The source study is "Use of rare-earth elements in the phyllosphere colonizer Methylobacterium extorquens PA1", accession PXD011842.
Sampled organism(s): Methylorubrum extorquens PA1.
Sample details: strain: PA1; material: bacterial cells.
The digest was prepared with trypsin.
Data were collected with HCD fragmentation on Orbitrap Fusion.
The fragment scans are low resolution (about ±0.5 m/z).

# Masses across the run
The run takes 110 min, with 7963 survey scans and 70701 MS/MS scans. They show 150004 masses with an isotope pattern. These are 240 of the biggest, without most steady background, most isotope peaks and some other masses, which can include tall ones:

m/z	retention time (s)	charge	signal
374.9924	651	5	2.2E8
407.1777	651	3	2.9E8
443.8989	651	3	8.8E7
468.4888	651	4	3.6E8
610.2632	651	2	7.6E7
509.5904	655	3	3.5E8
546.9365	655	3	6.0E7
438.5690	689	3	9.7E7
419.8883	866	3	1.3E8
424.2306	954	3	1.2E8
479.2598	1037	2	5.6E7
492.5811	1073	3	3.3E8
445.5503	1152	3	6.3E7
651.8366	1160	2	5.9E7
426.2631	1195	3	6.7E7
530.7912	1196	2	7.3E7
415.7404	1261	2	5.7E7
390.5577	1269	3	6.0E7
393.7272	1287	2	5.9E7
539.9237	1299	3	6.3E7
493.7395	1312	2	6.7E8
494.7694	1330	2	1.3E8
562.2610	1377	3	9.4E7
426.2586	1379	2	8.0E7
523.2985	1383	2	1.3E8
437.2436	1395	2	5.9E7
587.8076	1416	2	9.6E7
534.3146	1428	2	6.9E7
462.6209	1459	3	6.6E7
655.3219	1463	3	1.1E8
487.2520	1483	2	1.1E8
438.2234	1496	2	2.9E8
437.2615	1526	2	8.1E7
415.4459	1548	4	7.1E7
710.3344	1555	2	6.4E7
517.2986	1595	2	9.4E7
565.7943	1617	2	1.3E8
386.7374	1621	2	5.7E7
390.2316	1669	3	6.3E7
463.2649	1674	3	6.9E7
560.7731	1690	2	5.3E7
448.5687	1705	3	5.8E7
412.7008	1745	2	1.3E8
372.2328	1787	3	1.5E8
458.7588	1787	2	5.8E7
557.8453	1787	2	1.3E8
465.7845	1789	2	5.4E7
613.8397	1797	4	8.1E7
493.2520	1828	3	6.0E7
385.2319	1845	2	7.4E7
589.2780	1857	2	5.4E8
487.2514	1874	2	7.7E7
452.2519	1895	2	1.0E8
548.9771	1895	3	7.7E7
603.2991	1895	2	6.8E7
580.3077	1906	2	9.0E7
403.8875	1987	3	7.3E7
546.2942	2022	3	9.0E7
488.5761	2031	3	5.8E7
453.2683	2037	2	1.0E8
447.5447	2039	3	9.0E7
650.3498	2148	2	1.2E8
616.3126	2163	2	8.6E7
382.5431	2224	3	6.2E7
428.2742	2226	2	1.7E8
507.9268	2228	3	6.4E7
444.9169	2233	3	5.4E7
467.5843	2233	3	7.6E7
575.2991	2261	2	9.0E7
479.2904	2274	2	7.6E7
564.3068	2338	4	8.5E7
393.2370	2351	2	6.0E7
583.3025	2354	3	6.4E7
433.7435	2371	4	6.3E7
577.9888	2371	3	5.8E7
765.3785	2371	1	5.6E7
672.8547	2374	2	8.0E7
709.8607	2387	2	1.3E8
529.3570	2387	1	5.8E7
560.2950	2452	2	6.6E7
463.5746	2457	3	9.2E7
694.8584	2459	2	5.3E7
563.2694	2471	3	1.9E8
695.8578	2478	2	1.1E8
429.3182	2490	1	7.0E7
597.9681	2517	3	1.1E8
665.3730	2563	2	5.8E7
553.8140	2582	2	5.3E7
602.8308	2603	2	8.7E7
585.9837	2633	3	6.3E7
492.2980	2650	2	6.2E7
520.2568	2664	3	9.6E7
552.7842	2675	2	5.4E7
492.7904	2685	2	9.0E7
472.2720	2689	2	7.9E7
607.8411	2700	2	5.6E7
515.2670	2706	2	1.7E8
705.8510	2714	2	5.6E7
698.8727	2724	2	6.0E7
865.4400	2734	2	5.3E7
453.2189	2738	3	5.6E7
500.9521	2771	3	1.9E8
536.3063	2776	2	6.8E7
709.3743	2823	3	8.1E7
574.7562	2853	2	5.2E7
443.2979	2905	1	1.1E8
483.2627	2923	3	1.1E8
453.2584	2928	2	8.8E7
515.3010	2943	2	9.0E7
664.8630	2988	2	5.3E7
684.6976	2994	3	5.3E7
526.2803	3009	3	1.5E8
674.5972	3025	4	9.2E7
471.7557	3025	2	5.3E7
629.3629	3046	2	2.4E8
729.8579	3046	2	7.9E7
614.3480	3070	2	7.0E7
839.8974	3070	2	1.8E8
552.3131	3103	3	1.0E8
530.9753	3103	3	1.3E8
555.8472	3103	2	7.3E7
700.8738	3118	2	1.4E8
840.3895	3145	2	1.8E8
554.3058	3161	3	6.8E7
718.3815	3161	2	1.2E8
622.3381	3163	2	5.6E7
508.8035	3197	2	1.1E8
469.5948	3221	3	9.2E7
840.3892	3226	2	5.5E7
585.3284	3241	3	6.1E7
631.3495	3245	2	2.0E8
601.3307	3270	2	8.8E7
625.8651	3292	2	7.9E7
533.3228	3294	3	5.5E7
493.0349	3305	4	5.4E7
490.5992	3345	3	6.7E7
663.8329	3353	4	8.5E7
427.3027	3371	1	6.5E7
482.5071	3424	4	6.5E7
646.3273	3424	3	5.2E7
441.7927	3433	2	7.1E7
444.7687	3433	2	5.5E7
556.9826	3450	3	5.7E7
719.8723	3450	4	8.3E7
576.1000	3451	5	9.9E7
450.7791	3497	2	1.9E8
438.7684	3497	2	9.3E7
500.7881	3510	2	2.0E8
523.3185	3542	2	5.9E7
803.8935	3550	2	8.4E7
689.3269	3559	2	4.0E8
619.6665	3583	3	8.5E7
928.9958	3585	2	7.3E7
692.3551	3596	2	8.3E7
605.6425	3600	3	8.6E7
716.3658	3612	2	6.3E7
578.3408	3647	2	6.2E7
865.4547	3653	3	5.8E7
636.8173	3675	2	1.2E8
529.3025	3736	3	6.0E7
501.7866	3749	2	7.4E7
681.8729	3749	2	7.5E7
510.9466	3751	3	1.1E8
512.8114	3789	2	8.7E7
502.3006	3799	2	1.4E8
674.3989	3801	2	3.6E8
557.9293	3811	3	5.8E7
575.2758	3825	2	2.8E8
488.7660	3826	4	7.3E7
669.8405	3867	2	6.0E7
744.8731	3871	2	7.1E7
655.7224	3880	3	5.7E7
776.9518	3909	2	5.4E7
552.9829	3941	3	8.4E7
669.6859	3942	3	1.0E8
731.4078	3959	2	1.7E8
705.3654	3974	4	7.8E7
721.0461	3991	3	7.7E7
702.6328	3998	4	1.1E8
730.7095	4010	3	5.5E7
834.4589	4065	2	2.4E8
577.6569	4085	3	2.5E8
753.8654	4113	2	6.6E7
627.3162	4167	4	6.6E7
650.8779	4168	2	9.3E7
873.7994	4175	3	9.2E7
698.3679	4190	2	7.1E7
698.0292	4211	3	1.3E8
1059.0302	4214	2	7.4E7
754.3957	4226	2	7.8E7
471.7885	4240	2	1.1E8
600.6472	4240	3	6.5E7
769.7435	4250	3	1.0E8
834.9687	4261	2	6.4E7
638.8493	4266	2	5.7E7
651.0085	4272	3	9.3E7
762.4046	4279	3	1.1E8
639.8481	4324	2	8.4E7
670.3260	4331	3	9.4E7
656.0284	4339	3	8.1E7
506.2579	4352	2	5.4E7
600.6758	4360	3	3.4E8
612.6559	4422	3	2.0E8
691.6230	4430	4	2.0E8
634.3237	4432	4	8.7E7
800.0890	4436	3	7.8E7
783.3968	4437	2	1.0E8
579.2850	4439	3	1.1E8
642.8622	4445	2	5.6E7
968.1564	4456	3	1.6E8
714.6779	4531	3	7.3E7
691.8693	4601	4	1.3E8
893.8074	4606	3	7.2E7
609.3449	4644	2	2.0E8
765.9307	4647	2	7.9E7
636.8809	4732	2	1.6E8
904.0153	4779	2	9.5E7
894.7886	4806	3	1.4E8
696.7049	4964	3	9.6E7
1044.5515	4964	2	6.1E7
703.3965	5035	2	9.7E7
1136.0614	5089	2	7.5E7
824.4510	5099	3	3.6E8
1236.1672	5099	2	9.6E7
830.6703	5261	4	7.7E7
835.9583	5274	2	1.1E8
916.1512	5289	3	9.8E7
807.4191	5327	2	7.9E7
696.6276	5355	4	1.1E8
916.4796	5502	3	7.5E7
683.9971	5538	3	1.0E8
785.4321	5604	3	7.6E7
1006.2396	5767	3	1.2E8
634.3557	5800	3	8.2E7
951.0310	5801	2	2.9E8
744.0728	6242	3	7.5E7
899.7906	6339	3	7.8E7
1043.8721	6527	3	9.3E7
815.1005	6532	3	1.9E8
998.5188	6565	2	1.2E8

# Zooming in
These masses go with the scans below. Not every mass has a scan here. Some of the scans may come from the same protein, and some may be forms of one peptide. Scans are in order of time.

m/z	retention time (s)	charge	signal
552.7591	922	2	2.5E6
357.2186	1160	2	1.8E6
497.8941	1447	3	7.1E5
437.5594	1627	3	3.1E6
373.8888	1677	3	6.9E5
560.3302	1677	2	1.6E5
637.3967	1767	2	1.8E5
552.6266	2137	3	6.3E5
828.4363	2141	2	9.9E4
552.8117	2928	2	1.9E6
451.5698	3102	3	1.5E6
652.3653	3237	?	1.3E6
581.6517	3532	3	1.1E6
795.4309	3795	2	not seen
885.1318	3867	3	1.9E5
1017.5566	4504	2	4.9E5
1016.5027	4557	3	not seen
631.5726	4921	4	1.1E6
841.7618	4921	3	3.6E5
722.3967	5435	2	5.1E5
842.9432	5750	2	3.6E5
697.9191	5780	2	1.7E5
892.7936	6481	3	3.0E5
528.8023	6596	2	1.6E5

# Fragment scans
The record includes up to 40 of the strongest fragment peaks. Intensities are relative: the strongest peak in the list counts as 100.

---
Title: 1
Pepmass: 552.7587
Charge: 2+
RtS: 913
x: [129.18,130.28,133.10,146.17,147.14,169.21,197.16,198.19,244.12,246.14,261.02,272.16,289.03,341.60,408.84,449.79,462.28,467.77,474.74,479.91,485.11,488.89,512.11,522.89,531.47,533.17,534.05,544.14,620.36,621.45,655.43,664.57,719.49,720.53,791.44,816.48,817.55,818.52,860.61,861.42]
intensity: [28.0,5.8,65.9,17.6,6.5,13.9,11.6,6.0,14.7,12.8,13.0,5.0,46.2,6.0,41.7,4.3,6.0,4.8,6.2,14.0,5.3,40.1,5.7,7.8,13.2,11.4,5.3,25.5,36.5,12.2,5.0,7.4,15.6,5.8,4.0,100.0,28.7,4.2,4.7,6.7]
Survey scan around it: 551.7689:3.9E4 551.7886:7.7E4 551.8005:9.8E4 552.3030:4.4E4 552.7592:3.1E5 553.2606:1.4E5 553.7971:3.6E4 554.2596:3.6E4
Proposed peptide: AGC(+57.02)PVSASEAR [99%]
From: a variant or close relative of Gamma-glutamyltransferase (KEC54_05900, A0AAX3WKK1, Methylorubrum extorquens)
Assigned peaks: 129.18 b2, 246.14 y2, 261.02 a3, 272.16 b3-NH3, 289.03 b3, 408.84 y8(2+), 462.28 y4, 479.91 y9-H2O(2+), 485.11 b5, 488.89 y9(2+), 533.17 y5, 534.05 y5 iso1, 544.14 precursor-H2O(2+), 620.36 y6, 621.45 y6 iso1, 719.49 y7, 720.53 y7 iso1, 816.48 y8, 817.55 y8 iso1

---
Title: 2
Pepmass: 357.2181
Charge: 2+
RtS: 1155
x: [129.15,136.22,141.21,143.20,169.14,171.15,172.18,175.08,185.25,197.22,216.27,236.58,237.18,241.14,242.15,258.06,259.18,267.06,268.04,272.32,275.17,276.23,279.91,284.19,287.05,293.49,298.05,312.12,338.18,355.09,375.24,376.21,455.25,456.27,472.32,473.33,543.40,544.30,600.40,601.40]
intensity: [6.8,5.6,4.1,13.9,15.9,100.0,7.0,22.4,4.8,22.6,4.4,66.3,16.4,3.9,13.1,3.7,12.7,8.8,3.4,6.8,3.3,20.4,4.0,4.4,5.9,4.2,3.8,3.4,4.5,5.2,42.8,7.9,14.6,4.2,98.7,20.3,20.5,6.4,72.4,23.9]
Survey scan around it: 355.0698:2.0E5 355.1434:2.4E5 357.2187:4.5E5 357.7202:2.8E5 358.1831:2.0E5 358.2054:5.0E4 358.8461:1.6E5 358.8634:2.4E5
Proposed peptide: LGAPVTR [99%]
From: Gamma-glutamyltransferase (KEC54_05900, A0AAX3WKK1, Methylorubrum extorquens)
Assigned peaks: 143.20 a2, 171.15 b2, 175.08 y1, 236.58 y4(2+), 242.15 b3, 259.18 y2-NH3, 272.32 y5(2+), 276.23 y2, 375.24 y3, 376.21 y3 iso1, 455.25 y4-NH3, 456.27 y4-NH3 iso1, 472.32 y4, 473.33 y4 iso1, 543.40 y5, 544.30 y5 iso1, 600.40 y6, 601.40 y6 iso1

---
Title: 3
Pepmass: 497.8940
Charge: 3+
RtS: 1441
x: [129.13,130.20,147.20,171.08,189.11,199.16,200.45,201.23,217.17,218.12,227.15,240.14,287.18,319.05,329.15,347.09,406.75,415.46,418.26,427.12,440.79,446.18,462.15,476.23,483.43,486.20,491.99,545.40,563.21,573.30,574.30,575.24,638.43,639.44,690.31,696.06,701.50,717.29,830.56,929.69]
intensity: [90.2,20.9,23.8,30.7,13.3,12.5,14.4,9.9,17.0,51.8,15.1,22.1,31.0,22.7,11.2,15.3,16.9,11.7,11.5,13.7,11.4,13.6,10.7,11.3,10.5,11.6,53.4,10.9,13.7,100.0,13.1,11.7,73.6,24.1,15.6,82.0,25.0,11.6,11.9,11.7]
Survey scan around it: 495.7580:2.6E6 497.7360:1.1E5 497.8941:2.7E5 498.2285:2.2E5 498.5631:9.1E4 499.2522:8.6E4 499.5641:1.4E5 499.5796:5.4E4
Proposed peptide: EAGNMVDLDSDPTK [90%]
From: Potassium-transporting ATPase ATP-binding subunit (kdpB, A0A1S1P1T6, Methylorubrum extorquens)
Assigned peaks: 129.13 y1-H2O, 147.20 y1, 240.14 b3-H2O, 406.75 b8-H2O(2+), 446.18 y8(2+), 486.20 b5-NH3 or y9-H2O(2+), 491.99 precursor-H2O(3+), 717.29 b7, 830.56 b8

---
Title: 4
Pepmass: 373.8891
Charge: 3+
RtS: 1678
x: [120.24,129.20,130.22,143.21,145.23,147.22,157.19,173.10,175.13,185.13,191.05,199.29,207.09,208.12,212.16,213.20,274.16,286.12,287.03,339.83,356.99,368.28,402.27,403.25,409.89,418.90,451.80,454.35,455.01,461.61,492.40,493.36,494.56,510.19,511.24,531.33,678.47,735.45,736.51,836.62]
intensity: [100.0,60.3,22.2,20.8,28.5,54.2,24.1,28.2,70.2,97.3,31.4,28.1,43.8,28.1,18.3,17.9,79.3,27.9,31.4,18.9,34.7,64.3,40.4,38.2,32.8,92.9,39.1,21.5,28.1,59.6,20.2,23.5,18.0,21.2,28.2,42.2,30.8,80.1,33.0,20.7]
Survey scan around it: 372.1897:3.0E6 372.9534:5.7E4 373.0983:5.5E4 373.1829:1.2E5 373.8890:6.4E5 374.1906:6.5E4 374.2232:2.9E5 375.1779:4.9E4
Proposed peptide: VIATGFKEVR [99%]
From: UDP-N-acetylglucosamine--N-acetylmuramyl-(pentapeptide) pyrophosphoryl-undecaprenol N-acetylglucosamine transferase (murG, A9VWV3, Methylorubrum extorquens)
Assigned peaks: 120.24 immonium F, 157.19 y1-H2O, 175.13 y1, 185.13 a2, 274.16 y2, 286.12 b6-H2O(2+), 339.83 y5(2+), 403.25 y3, 418.90 y7(2+), 454.35 y8(2+), 511.24 y9(2+), 531.33 y4, 678.47 y5, 735.45 y6, 736.51 y6 iso1, 836.62 y7

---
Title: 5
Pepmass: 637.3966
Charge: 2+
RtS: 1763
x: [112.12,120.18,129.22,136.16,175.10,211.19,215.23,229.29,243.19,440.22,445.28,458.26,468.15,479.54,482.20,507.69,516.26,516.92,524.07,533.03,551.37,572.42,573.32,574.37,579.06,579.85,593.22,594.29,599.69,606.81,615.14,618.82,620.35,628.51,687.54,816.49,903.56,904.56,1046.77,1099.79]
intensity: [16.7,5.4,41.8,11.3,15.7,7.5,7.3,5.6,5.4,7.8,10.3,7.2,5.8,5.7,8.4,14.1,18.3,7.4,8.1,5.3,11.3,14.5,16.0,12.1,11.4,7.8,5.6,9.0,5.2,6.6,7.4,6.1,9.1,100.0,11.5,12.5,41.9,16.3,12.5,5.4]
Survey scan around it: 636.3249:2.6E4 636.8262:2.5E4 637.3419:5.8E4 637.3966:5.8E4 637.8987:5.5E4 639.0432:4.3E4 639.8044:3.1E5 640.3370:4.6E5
Proposed peptide: VGRLRLGFSLR [30%] / anything else [70%]
From: Urease accessory protein UreD 2 (ureD2, A9W296, Methylorubrum extorquens), if the peptide is right
Assigned peaks: 120.18 immonium F, 129.22 a2, 175.10 y1, 579.06 y10-H2O(2+) or y5, 628.51 precursor-H2O(2+)

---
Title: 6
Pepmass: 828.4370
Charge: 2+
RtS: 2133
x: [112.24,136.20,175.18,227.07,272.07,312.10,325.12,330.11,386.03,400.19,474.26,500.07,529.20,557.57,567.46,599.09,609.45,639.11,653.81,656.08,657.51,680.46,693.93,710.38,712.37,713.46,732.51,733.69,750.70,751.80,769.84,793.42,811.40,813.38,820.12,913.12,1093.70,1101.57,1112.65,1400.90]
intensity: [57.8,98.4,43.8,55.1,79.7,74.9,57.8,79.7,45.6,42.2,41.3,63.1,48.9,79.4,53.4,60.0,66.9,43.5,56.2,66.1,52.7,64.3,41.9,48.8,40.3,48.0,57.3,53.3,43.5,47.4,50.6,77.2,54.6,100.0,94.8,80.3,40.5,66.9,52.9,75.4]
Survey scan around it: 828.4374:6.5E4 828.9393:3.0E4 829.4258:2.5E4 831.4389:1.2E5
Proposed peptide: VRGIEAC(+57.02)GPAGQLATR [90%]
From: Gamma-glutamyltransferase (KEC54_05900, A0AAX3WKK1, Methylorubrum extorquens)
Assigned peaks: 175.18 y1, 609.45 b6-NH3, 813.38 y8, 1101.57 y11, 1400.90 y14

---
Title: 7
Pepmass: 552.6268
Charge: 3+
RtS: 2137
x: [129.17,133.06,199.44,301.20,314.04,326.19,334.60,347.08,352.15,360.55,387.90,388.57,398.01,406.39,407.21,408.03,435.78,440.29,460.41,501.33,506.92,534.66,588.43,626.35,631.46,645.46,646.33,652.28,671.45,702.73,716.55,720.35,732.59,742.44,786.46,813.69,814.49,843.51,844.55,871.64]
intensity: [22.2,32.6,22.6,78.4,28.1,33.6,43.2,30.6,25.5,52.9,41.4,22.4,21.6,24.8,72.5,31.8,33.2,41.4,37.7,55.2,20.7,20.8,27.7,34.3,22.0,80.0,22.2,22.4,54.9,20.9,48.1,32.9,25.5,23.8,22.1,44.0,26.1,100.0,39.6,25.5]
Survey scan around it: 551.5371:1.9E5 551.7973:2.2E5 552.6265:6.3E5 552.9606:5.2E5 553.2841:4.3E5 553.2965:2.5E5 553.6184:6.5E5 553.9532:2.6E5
Proposed peptide: VRGIEAC(+57.02)GPAGQLATR [99%]
From: Gamma-glutamyltransferase (KEC54_05900, A0AAX3WKK1, Methylorubrum extorquens)
Assigned peaks: 314.04 b6(2+), 407.21 y8(2+), 435.78 y9(2+), 460.41 y4, 534.66 b11(2+), 588.43 y5, 626.35 b6, 645.46 y6, 646.33 y6 iso1, 716.55 y7, 732.59 b15-H2O(2+), 786.46 b7, 813.69 y8, 814.49 y8 iso1, 843.51 b8, 844.55 b8 iso1

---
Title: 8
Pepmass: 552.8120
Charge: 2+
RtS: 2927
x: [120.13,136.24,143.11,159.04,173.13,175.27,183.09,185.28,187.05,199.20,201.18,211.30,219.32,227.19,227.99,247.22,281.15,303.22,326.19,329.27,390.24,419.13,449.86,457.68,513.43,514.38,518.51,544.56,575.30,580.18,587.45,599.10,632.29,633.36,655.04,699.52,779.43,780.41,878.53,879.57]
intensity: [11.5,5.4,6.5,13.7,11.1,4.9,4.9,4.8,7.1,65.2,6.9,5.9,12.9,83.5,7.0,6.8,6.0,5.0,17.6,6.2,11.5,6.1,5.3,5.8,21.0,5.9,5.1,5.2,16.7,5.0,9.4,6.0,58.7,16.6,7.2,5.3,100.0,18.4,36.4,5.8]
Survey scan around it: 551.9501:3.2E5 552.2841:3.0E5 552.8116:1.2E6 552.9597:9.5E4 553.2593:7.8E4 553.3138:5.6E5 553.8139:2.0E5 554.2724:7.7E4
Proposed peptide: LLVFGGSQGAR [99%]
From: UDP-N-acetylglucosamine--N-acetylmuramyl-(pentapeptide) pyrophosphoryl-undecaprenol N-acetylglucosamine transferase (murG, A9VWV3, Methylorubrum extorquens)
Assigned peaks: 120.13 immonium F, 175.27 y1, 199.20 a2, 227.19 b2, 303.22 y3, 326.19 b3, 390.24 y8(2+), 575.30 y6, 587.45 b6, 632.29 y7, 633.36 y7 iso1, 779.43 y8, 780.41 y8 iso1, 878.53 y9, 879.57 y9 iso1

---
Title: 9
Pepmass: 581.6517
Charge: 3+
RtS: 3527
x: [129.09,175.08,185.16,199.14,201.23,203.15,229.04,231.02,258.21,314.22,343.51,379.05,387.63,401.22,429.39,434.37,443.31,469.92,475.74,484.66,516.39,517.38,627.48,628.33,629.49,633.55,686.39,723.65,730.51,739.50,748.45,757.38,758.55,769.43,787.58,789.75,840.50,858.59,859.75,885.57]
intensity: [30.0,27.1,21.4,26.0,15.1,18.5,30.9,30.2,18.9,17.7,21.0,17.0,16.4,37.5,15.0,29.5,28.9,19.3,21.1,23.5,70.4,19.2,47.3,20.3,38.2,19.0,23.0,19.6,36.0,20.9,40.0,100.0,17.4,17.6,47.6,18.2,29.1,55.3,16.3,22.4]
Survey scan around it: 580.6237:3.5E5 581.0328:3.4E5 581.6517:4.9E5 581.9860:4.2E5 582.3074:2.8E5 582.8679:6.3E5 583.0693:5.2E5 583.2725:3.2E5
Proposed peptide: TEIRDAAQAGTLDLLR [99%]
From: Putative NAD(P)H nitroreductase (TK0001_3556, A0A2N9AS25, Methylorubrum extorquens)
Assigned peaks: 175.08 y1, 201.23 y3(2+), 203.15 a2, 231.02 b2, 401.22 y3, 434.37 b8-H2O(2+), 443.31 b8(2+), 469.92 b9-H2O(2+), 516.39 y4, 517.38 y4 iso1, 629.49 y5, 686.39 b6, 730.51 y6, 739.50 b7-H2O, 757.38 b7 or y14(2+), 769.43 y7-H2O, 787.58 y7, 858.59 y8, 859.75 y8 iso1, 885.57 b8

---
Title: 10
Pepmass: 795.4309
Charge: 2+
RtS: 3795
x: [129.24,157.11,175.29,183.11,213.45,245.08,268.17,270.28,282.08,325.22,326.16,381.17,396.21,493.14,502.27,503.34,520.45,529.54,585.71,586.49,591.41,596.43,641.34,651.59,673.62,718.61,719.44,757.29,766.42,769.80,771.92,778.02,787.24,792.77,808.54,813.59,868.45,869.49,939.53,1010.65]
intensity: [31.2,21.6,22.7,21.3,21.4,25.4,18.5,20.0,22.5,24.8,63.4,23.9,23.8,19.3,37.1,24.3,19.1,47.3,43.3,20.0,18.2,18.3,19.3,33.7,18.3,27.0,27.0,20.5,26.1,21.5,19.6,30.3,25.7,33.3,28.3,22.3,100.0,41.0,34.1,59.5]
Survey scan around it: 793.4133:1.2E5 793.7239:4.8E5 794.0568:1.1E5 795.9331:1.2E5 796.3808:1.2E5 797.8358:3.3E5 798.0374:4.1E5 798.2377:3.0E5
Proposed peptide: LAGGPALAAPWPNGAAR [90%]
From: Lytic murein transglycosylase (KEC54_18035, A0AAX3WCM7, Methylorubrum extorquens)
Assigned peaks: 157.11 a2 or y1-H2O, 175.29 y1, 396.21 b5, 585.71 y6, 651.59 b8, 868.45 y8, 869.49 y8 iso1, 939.53 y9, 1010.65 y10

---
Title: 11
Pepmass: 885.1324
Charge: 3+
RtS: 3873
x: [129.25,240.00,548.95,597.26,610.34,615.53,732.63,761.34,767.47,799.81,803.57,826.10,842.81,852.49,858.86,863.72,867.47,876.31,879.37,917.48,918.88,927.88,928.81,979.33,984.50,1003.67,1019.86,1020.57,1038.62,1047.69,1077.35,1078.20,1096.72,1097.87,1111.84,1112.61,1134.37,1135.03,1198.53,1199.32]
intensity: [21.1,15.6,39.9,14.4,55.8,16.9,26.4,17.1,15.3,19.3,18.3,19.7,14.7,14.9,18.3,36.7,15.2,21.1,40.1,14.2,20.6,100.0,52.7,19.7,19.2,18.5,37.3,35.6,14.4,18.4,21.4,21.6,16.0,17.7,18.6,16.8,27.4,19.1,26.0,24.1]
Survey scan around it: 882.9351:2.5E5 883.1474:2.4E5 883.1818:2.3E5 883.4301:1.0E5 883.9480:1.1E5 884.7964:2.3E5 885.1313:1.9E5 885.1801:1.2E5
Proposed peptide: EKELDAIPSRGPDAAVTVAGTVGGWR as its M+1 isotope [90%]
From: Gamma-glutamyltransferase (KEC54_05900, A0AAX3WKK1, Methylorubrum extorquens)
Assigned peaks: 615.53 b5, 732.63 y7, 803.57 y8, 876.31 b17(2+), 918.88 y19-H2O(2+), 927.88 y19(2+), 984.50 y20(2+), 1003.67 y10, 1019.86 y21(2+), 1077.35 y22(2+), 1111.84 a10, 1198.53 y24(2+)

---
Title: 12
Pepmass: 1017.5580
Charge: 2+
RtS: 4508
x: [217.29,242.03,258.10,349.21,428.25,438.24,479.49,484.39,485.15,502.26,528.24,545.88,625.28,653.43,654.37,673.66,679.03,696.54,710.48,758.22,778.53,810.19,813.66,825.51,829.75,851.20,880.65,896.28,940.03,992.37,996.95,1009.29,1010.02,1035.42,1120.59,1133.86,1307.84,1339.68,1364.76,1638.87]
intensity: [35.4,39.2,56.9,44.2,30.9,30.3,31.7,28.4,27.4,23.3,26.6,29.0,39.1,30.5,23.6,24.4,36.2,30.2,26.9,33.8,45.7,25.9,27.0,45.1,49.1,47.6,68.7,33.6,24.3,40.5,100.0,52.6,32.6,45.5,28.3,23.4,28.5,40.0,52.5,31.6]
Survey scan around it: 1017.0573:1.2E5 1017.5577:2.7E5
Proposed peptide: no confident match

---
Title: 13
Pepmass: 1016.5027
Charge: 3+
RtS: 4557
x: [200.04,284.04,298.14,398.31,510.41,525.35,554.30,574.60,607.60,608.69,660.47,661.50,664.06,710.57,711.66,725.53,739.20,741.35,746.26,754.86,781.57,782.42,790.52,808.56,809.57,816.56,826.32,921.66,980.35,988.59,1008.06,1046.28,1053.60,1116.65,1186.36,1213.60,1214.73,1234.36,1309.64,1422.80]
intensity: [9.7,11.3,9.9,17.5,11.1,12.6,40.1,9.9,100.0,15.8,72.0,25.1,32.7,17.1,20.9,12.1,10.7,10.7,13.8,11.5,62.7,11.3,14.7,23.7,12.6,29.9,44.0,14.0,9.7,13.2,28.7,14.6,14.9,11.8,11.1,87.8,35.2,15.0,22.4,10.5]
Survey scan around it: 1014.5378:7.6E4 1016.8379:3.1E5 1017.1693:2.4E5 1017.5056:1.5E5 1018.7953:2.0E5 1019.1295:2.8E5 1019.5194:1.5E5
Proposed peptide: GAAPDPEAVQAGDELSAAAIPAGGDGVPVTTSR [90%]
From: Lipoprotein (KEC54_10150, A0A1P8QVV4, Methylorubrum extorquens)
Assigned peaks: 200.04 b3, 607.60 y13(2+), 660.47 y6, 661.50 y6 iso1, 664.06 y14(2+), 711.66 b15(2+), 754.86 b16(2+), 781.57 b17-H2O(2+), 790.52 b17(2+) or b9-H2O, 808.56 b9, 809.57 b9 iso1, 816.56 y8, 826.32 b18(2+), 988.59 y10, 1116.65 y12, 1213.60 y13, 1214.73 y13 iso1, 1234.36 b28-H2O(2+)

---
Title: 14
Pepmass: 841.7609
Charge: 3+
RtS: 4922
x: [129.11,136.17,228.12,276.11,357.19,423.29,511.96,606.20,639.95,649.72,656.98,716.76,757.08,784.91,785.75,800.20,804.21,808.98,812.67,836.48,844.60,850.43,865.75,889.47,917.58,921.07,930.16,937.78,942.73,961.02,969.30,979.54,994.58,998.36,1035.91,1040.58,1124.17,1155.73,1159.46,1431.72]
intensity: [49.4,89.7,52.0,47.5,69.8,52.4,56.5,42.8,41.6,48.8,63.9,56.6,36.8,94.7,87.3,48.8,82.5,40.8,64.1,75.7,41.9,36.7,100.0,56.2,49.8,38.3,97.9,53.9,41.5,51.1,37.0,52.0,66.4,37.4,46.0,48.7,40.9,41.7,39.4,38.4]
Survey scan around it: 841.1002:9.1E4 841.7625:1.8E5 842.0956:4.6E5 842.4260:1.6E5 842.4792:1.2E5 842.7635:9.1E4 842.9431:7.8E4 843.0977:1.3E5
Proposed peptide: LGHDIEELGGAYIDSLGHAGMLVR [90%]
From: Gamma-glutamyltransferase (KEC54_05900, A0AAX3WKK1, Methylorubrum extorquens)
Assigned peaks: 136.17 immonium Y, 423.29 b4, 716.76 y13(2+), 804.21 y23(3+), 808.98 y16(2+), 865.75 y17(2+), 889.47 b8-H2O, 930.16 y18(2+), 994.58 y19(2+), 1040.58 y10, 1155.73 y11, 1431.72 y13

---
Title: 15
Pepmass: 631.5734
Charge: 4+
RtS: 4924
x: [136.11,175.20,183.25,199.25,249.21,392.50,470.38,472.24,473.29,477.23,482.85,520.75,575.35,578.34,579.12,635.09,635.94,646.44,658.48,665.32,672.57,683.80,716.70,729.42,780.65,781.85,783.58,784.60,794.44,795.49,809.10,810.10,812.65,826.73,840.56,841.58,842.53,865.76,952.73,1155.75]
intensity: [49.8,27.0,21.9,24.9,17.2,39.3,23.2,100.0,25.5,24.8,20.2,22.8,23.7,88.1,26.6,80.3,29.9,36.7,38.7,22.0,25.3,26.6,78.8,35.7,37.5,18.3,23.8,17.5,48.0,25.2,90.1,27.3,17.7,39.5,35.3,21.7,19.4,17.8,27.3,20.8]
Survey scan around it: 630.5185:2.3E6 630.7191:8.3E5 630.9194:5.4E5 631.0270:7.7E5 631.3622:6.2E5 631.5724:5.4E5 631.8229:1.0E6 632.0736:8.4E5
The same neutral mass as scan 14, at another charge and at about the same time. The peaks in common include that scan's y11, y13(2+), y16(2+) and y17(2+).
Proposed peptide: LGHDIEELGGAYIDSLGHAGMLVR [99%]
From: Gamma-glutamyltransferase (KEC54_05900, A0AAX3WKK1, Methylorubrum extorquens)
Assigned peaks: 136.11 immonium Y, 175.20 y1, 392.50 y7(2+), 482.85 b9(2+), 520.75 y15(3+) or y10(2+), 575.35 y5, 578.34 y11(2+), 635.09 y12(2+), 646.44 y6, 665.32 b6, 716.70 y13(2+), 780.65 y15(2+), 783.58 y7, 794.44 b7, 795.49 b7 iso1, 809.10 y16(2+), 840.56 y8, 841.58 y8 iso1, 865.76 y17(2+), 1155.75 y11

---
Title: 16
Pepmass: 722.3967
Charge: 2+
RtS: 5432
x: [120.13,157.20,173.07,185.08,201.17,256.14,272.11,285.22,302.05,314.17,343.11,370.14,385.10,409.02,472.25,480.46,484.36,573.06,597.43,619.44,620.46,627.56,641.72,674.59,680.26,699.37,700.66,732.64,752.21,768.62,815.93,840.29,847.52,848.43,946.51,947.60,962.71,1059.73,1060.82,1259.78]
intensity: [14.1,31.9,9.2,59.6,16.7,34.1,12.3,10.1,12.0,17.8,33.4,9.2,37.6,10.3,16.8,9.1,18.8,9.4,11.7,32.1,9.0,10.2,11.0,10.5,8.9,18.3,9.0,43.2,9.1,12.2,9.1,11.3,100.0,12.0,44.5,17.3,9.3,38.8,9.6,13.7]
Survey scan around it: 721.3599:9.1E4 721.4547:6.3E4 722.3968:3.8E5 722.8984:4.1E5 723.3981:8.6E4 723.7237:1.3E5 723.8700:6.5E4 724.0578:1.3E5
Proposed peptide: LAAELVDLFEAPR [99%]
From: UDP-N-acetylglucosamine--N-acetylmuramyl-(pentapeptide) pyrophosphoryl-undecaprenol N-acetylglucosamine transferase (murG, A9VWV3, Methylorubrum extorquens)
Assigned peaks: 120.13 immonium F, 157.20 a2, 185.08 b2, 256.14 b3, 272.11 y2, 343.11 y3, 385.10 b4, 472.25 y4, 480.46 b5-H2O, 597.43 b6, 619.44 y5, 620.46 y5 iso1, 732.64 y6, 847.52 y7, 848.43 y7 iso1, 946.51 y8, 947.60 y8 iso1, 1059.73 y9, 1060.82 y9 iso1, 1259.78 y11

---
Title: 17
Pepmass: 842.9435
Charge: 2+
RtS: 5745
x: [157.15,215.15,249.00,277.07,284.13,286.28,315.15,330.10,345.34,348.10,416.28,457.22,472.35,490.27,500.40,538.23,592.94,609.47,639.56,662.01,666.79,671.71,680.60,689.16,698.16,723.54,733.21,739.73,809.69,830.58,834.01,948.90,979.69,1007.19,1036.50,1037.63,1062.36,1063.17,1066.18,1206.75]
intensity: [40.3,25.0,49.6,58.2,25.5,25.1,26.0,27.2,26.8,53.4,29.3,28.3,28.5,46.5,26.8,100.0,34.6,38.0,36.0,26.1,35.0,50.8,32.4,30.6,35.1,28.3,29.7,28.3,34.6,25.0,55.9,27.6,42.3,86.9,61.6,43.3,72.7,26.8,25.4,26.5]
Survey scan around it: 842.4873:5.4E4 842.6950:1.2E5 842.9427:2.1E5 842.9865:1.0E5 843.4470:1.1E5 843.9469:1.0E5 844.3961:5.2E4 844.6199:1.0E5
Proposed peptide: YLAMGLGGIEAAPFFK [99%]
From: UDP-N-acetylglucosamine--N-acetylmuramyl-(pentapeptide) pyrophosphoryl-undecaprenol N-acetylglucosamine transferase (murG, A9VWV3, Methylorubrum extorquens)
Assigned peaks: 249.00 a2, 277.07 b2, 330.10 b3-H2O, 348.10 b3, 490.27 y9(2+), 538.23 y4, 609.47 y5, 680.60 y6, 809.69 y7, 834.01 precursor-H2O(2+), 979.69 y9, 1036.50 y10, 1037.63 y10 iso1, 1206.75 y12

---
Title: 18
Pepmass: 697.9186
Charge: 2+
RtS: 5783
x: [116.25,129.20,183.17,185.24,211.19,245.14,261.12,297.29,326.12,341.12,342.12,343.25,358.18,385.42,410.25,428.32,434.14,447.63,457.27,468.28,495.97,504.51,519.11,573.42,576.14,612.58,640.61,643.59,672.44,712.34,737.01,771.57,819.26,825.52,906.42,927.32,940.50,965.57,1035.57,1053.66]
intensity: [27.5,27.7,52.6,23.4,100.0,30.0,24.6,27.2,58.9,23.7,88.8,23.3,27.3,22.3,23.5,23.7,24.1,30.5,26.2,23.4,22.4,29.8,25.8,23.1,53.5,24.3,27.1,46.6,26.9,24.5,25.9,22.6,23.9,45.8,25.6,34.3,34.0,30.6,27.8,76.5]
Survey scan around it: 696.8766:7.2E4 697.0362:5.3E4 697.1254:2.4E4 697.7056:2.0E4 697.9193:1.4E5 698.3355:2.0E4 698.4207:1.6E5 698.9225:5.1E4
Proposed peptide: IPKEPFILDPLL [99%]
From: Lipoprotein (KEC54_10150, A0A1P8QVV4, Methylorubrum extorquens)
Assigned peaks: 183.17 a2, 211.19 b2, 245.14 y2, 342.12 y3, 457.27 y4, 468.28 b4, 576.14 b10(2+), 712.34 b6, 825.52 b7, 927.32 y8, 1035.57 b9-H2O, 1053.66 b9

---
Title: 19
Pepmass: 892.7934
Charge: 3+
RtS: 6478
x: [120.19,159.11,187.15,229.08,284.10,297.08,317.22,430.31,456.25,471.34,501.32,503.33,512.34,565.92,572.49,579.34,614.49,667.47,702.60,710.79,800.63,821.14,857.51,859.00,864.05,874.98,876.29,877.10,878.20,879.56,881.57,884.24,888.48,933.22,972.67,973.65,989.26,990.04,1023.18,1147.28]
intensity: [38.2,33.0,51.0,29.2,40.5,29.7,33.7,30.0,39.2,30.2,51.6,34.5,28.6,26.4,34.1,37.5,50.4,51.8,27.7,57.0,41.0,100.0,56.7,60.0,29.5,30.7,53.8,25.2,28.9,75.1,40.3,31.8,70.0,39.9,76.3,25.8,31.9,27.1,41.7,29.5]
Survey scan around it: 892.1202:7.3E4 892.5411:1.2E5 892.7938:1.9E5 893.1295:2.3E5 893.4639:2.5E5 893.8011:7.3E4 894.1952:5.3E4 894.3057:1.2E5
Proposed peptide: SVPPMLLDGPGPTAEELDGWLAIAAR [90%]
From: Putative NAD(P)H nitroreductase (TK0001_3556, A0A2N9AS25, Methylorubrum extorquens)
Assigned peaks: 159.11 immonium W, 187.15 b2, 229.08 y2-NH3, 284.10 b3, 317.22 y3, 430.31 y4, 501.32 y5, 512.34 b5, 614.49 y6, 667.47 b14(2+), 800.63 y7, 857.51 y8, 884.24 y17(2+), 972.67 y9, 973.65 y9 iso1, 1023.18 b20-H2O(2+)

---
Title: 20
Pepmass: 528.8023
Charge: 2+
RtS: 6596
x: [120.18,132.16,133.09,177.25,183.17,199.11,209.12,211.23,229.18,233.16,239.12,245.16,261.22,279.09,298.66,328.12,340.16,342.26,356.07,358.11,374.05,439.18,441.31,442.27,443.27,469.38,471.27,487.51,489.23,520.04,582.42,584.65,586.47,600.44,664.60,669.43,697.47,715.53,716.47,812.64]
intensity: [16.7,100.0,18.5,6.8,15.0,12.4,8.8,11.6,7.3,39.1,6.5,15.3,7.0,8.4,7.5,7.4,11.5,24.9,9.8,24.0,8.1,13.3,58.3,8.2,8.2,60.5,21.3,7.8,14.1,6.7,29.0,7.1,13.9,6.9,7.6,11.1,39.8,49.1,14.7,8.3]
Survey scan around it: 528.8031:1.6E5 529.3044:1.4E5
Compared with scan 18, the neutral mass is about 338.23 Da lighter. The peaks in common include that scan's y2 and y3. Shifted by that mass: scan 18's b6 to 374.05 (b3 here), b7 to 487.51 (b4 here), b9 to 715.53 (b6 here).
Proposed peptide: EPFILDPLL [99%]
From: Lipoprotein (KEC54_10150, A0A1P8QVV4, Methylorubrum extorquens)
Assigned peaks: 120.18 immonium F, 132.16 y1, 199.11 a2, 209.12 b2-H2O, 245.16 y2, 342.26 y3, 356.07 b3-H2O, 374.05 b3, 469.38 b4-H2O, 487.51 b4, 520.04 precursor-H2O(2+), 582.42 b5-H2O, 600.44 b5, 697.47 b6-H2O, 715.53 b6, 716.47 b6 iso1, 812.64 b7 or y7-H2O

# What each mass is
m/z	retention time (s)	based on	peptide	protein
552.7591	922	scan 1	AGC(+57.02)PVSASEAR	a variant or close relative of Gamma-glutamyltransferase (A0AAX3WKK1)
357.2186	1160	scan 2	LGAPVTR	Gamma-glutamyltransferase (A0AAX3WKK1)
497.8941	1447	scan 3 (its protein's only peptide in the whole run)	EAGNMVDLDSDPTK	kdpB (rests on one peptide)
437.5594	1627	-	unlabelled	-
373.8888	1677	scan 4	VIATGFKEVR	murG
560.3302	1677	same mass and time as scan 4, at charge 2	VIATGFKEVR	murG
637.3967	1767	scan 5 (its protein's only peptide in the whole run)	VGRLRLGFSLR (only a guess)	ureD2, if the peptide is right (rests on one peptide)
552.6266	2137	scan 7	VRGIEAC(+57.02)GPAGQLATR	Gamma-glutamyltransferase (A0AAX3WKK1)
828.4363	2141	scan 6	VRGIEAC(+57.02)GPAGQLATR	Gamma-glutamyltransferase (A0AAX3WKK1)
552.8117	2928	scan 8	LLVFGGSQGAR	murG
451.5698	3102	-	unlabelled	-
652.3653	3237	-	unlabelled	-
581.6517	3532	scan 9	TEIRDAAQAGTLDLLR	Putative NAD(P)H nitroreductase (A0A2N9AS25)
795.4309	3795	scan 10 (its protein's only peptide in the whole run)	LAGGPALAAPWPNGAAR	Lytic murein transglycosylase (A0AAX3WCM7) (rests on one peptide)
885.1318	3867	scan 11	EKELDAIPSRGPDAAVTVAGTVGGWR as its M+1 isotope	Gamma-glutamyltransferase (A0AAX3WKK1)
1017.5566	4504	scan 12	unlabelled	-
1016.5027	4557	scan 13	GAAPDPEAVQAGDELSAAAIPAGGDGVPVTTSR	Lipoprotein (A0A1P8QVV4)
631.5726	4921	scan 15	LGHDIEELGGAYIDSLGHAGMLVR	Gamma-glutamyltransferase (A0AAX3WKK1)
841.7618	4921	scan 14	LGHDIEELGGAYIDSLGHAGMLVR	Gamma-glutamyltransferase (A0AAX3WKK1)
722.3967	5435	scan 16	LAAELVDLFEAPR	murG
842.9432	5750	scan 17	YLAMGLGGIEAAPFFK	murG
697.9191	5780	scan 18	IPKEPFILDPLL	Lipoprotein (A0A1P8QVV4)
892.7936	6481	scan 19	SVPPMLLDGPGPTAEELDGWLAIAAR	Putative NAD(P)H nitroreductase (A0A2N9AS25)
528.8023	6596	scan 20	EPFILDPLL	Lipoprotein (A0A1P8QVV4)

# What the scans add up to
- Scans 1, 2, 6, 7, 11, 14 and 15: 5 peptides of Gamma-glutamyltransferase (KEC54_05900, A0AAX3WKK1, Methylorubrum extorquens) or of its close relatives.
- Scans 4, 8, 16 and 17: 4 peptides of UDP-N-acetylglucosamine--N-acetylmuramyl-(pentapeptide) pyrophosphoryl-undecaprenol N-acetylglucosamine transferase (murG, A9VWV3, Methylorubrum extorquens). These scans cover residues 142-151, 191-201, 240-255 and 325-337 of its 369 residues.
- Scans 9 and 19: 2 peptides of Putative NAD(P)H nitroreductase (TK0001_3556, A0A2N9AS25, Methylorubrum extorquens). These scans cover residues 2-17 and 21-46 of its 195 residues.
- Scans 13, 18 and 20: 3 peptides of Lipoprotein (KEC54_10150, A0A1P8QVV4, Methylorubrum extorquens). These scans cover residues 65-97 and 105-116 of its 116 residues.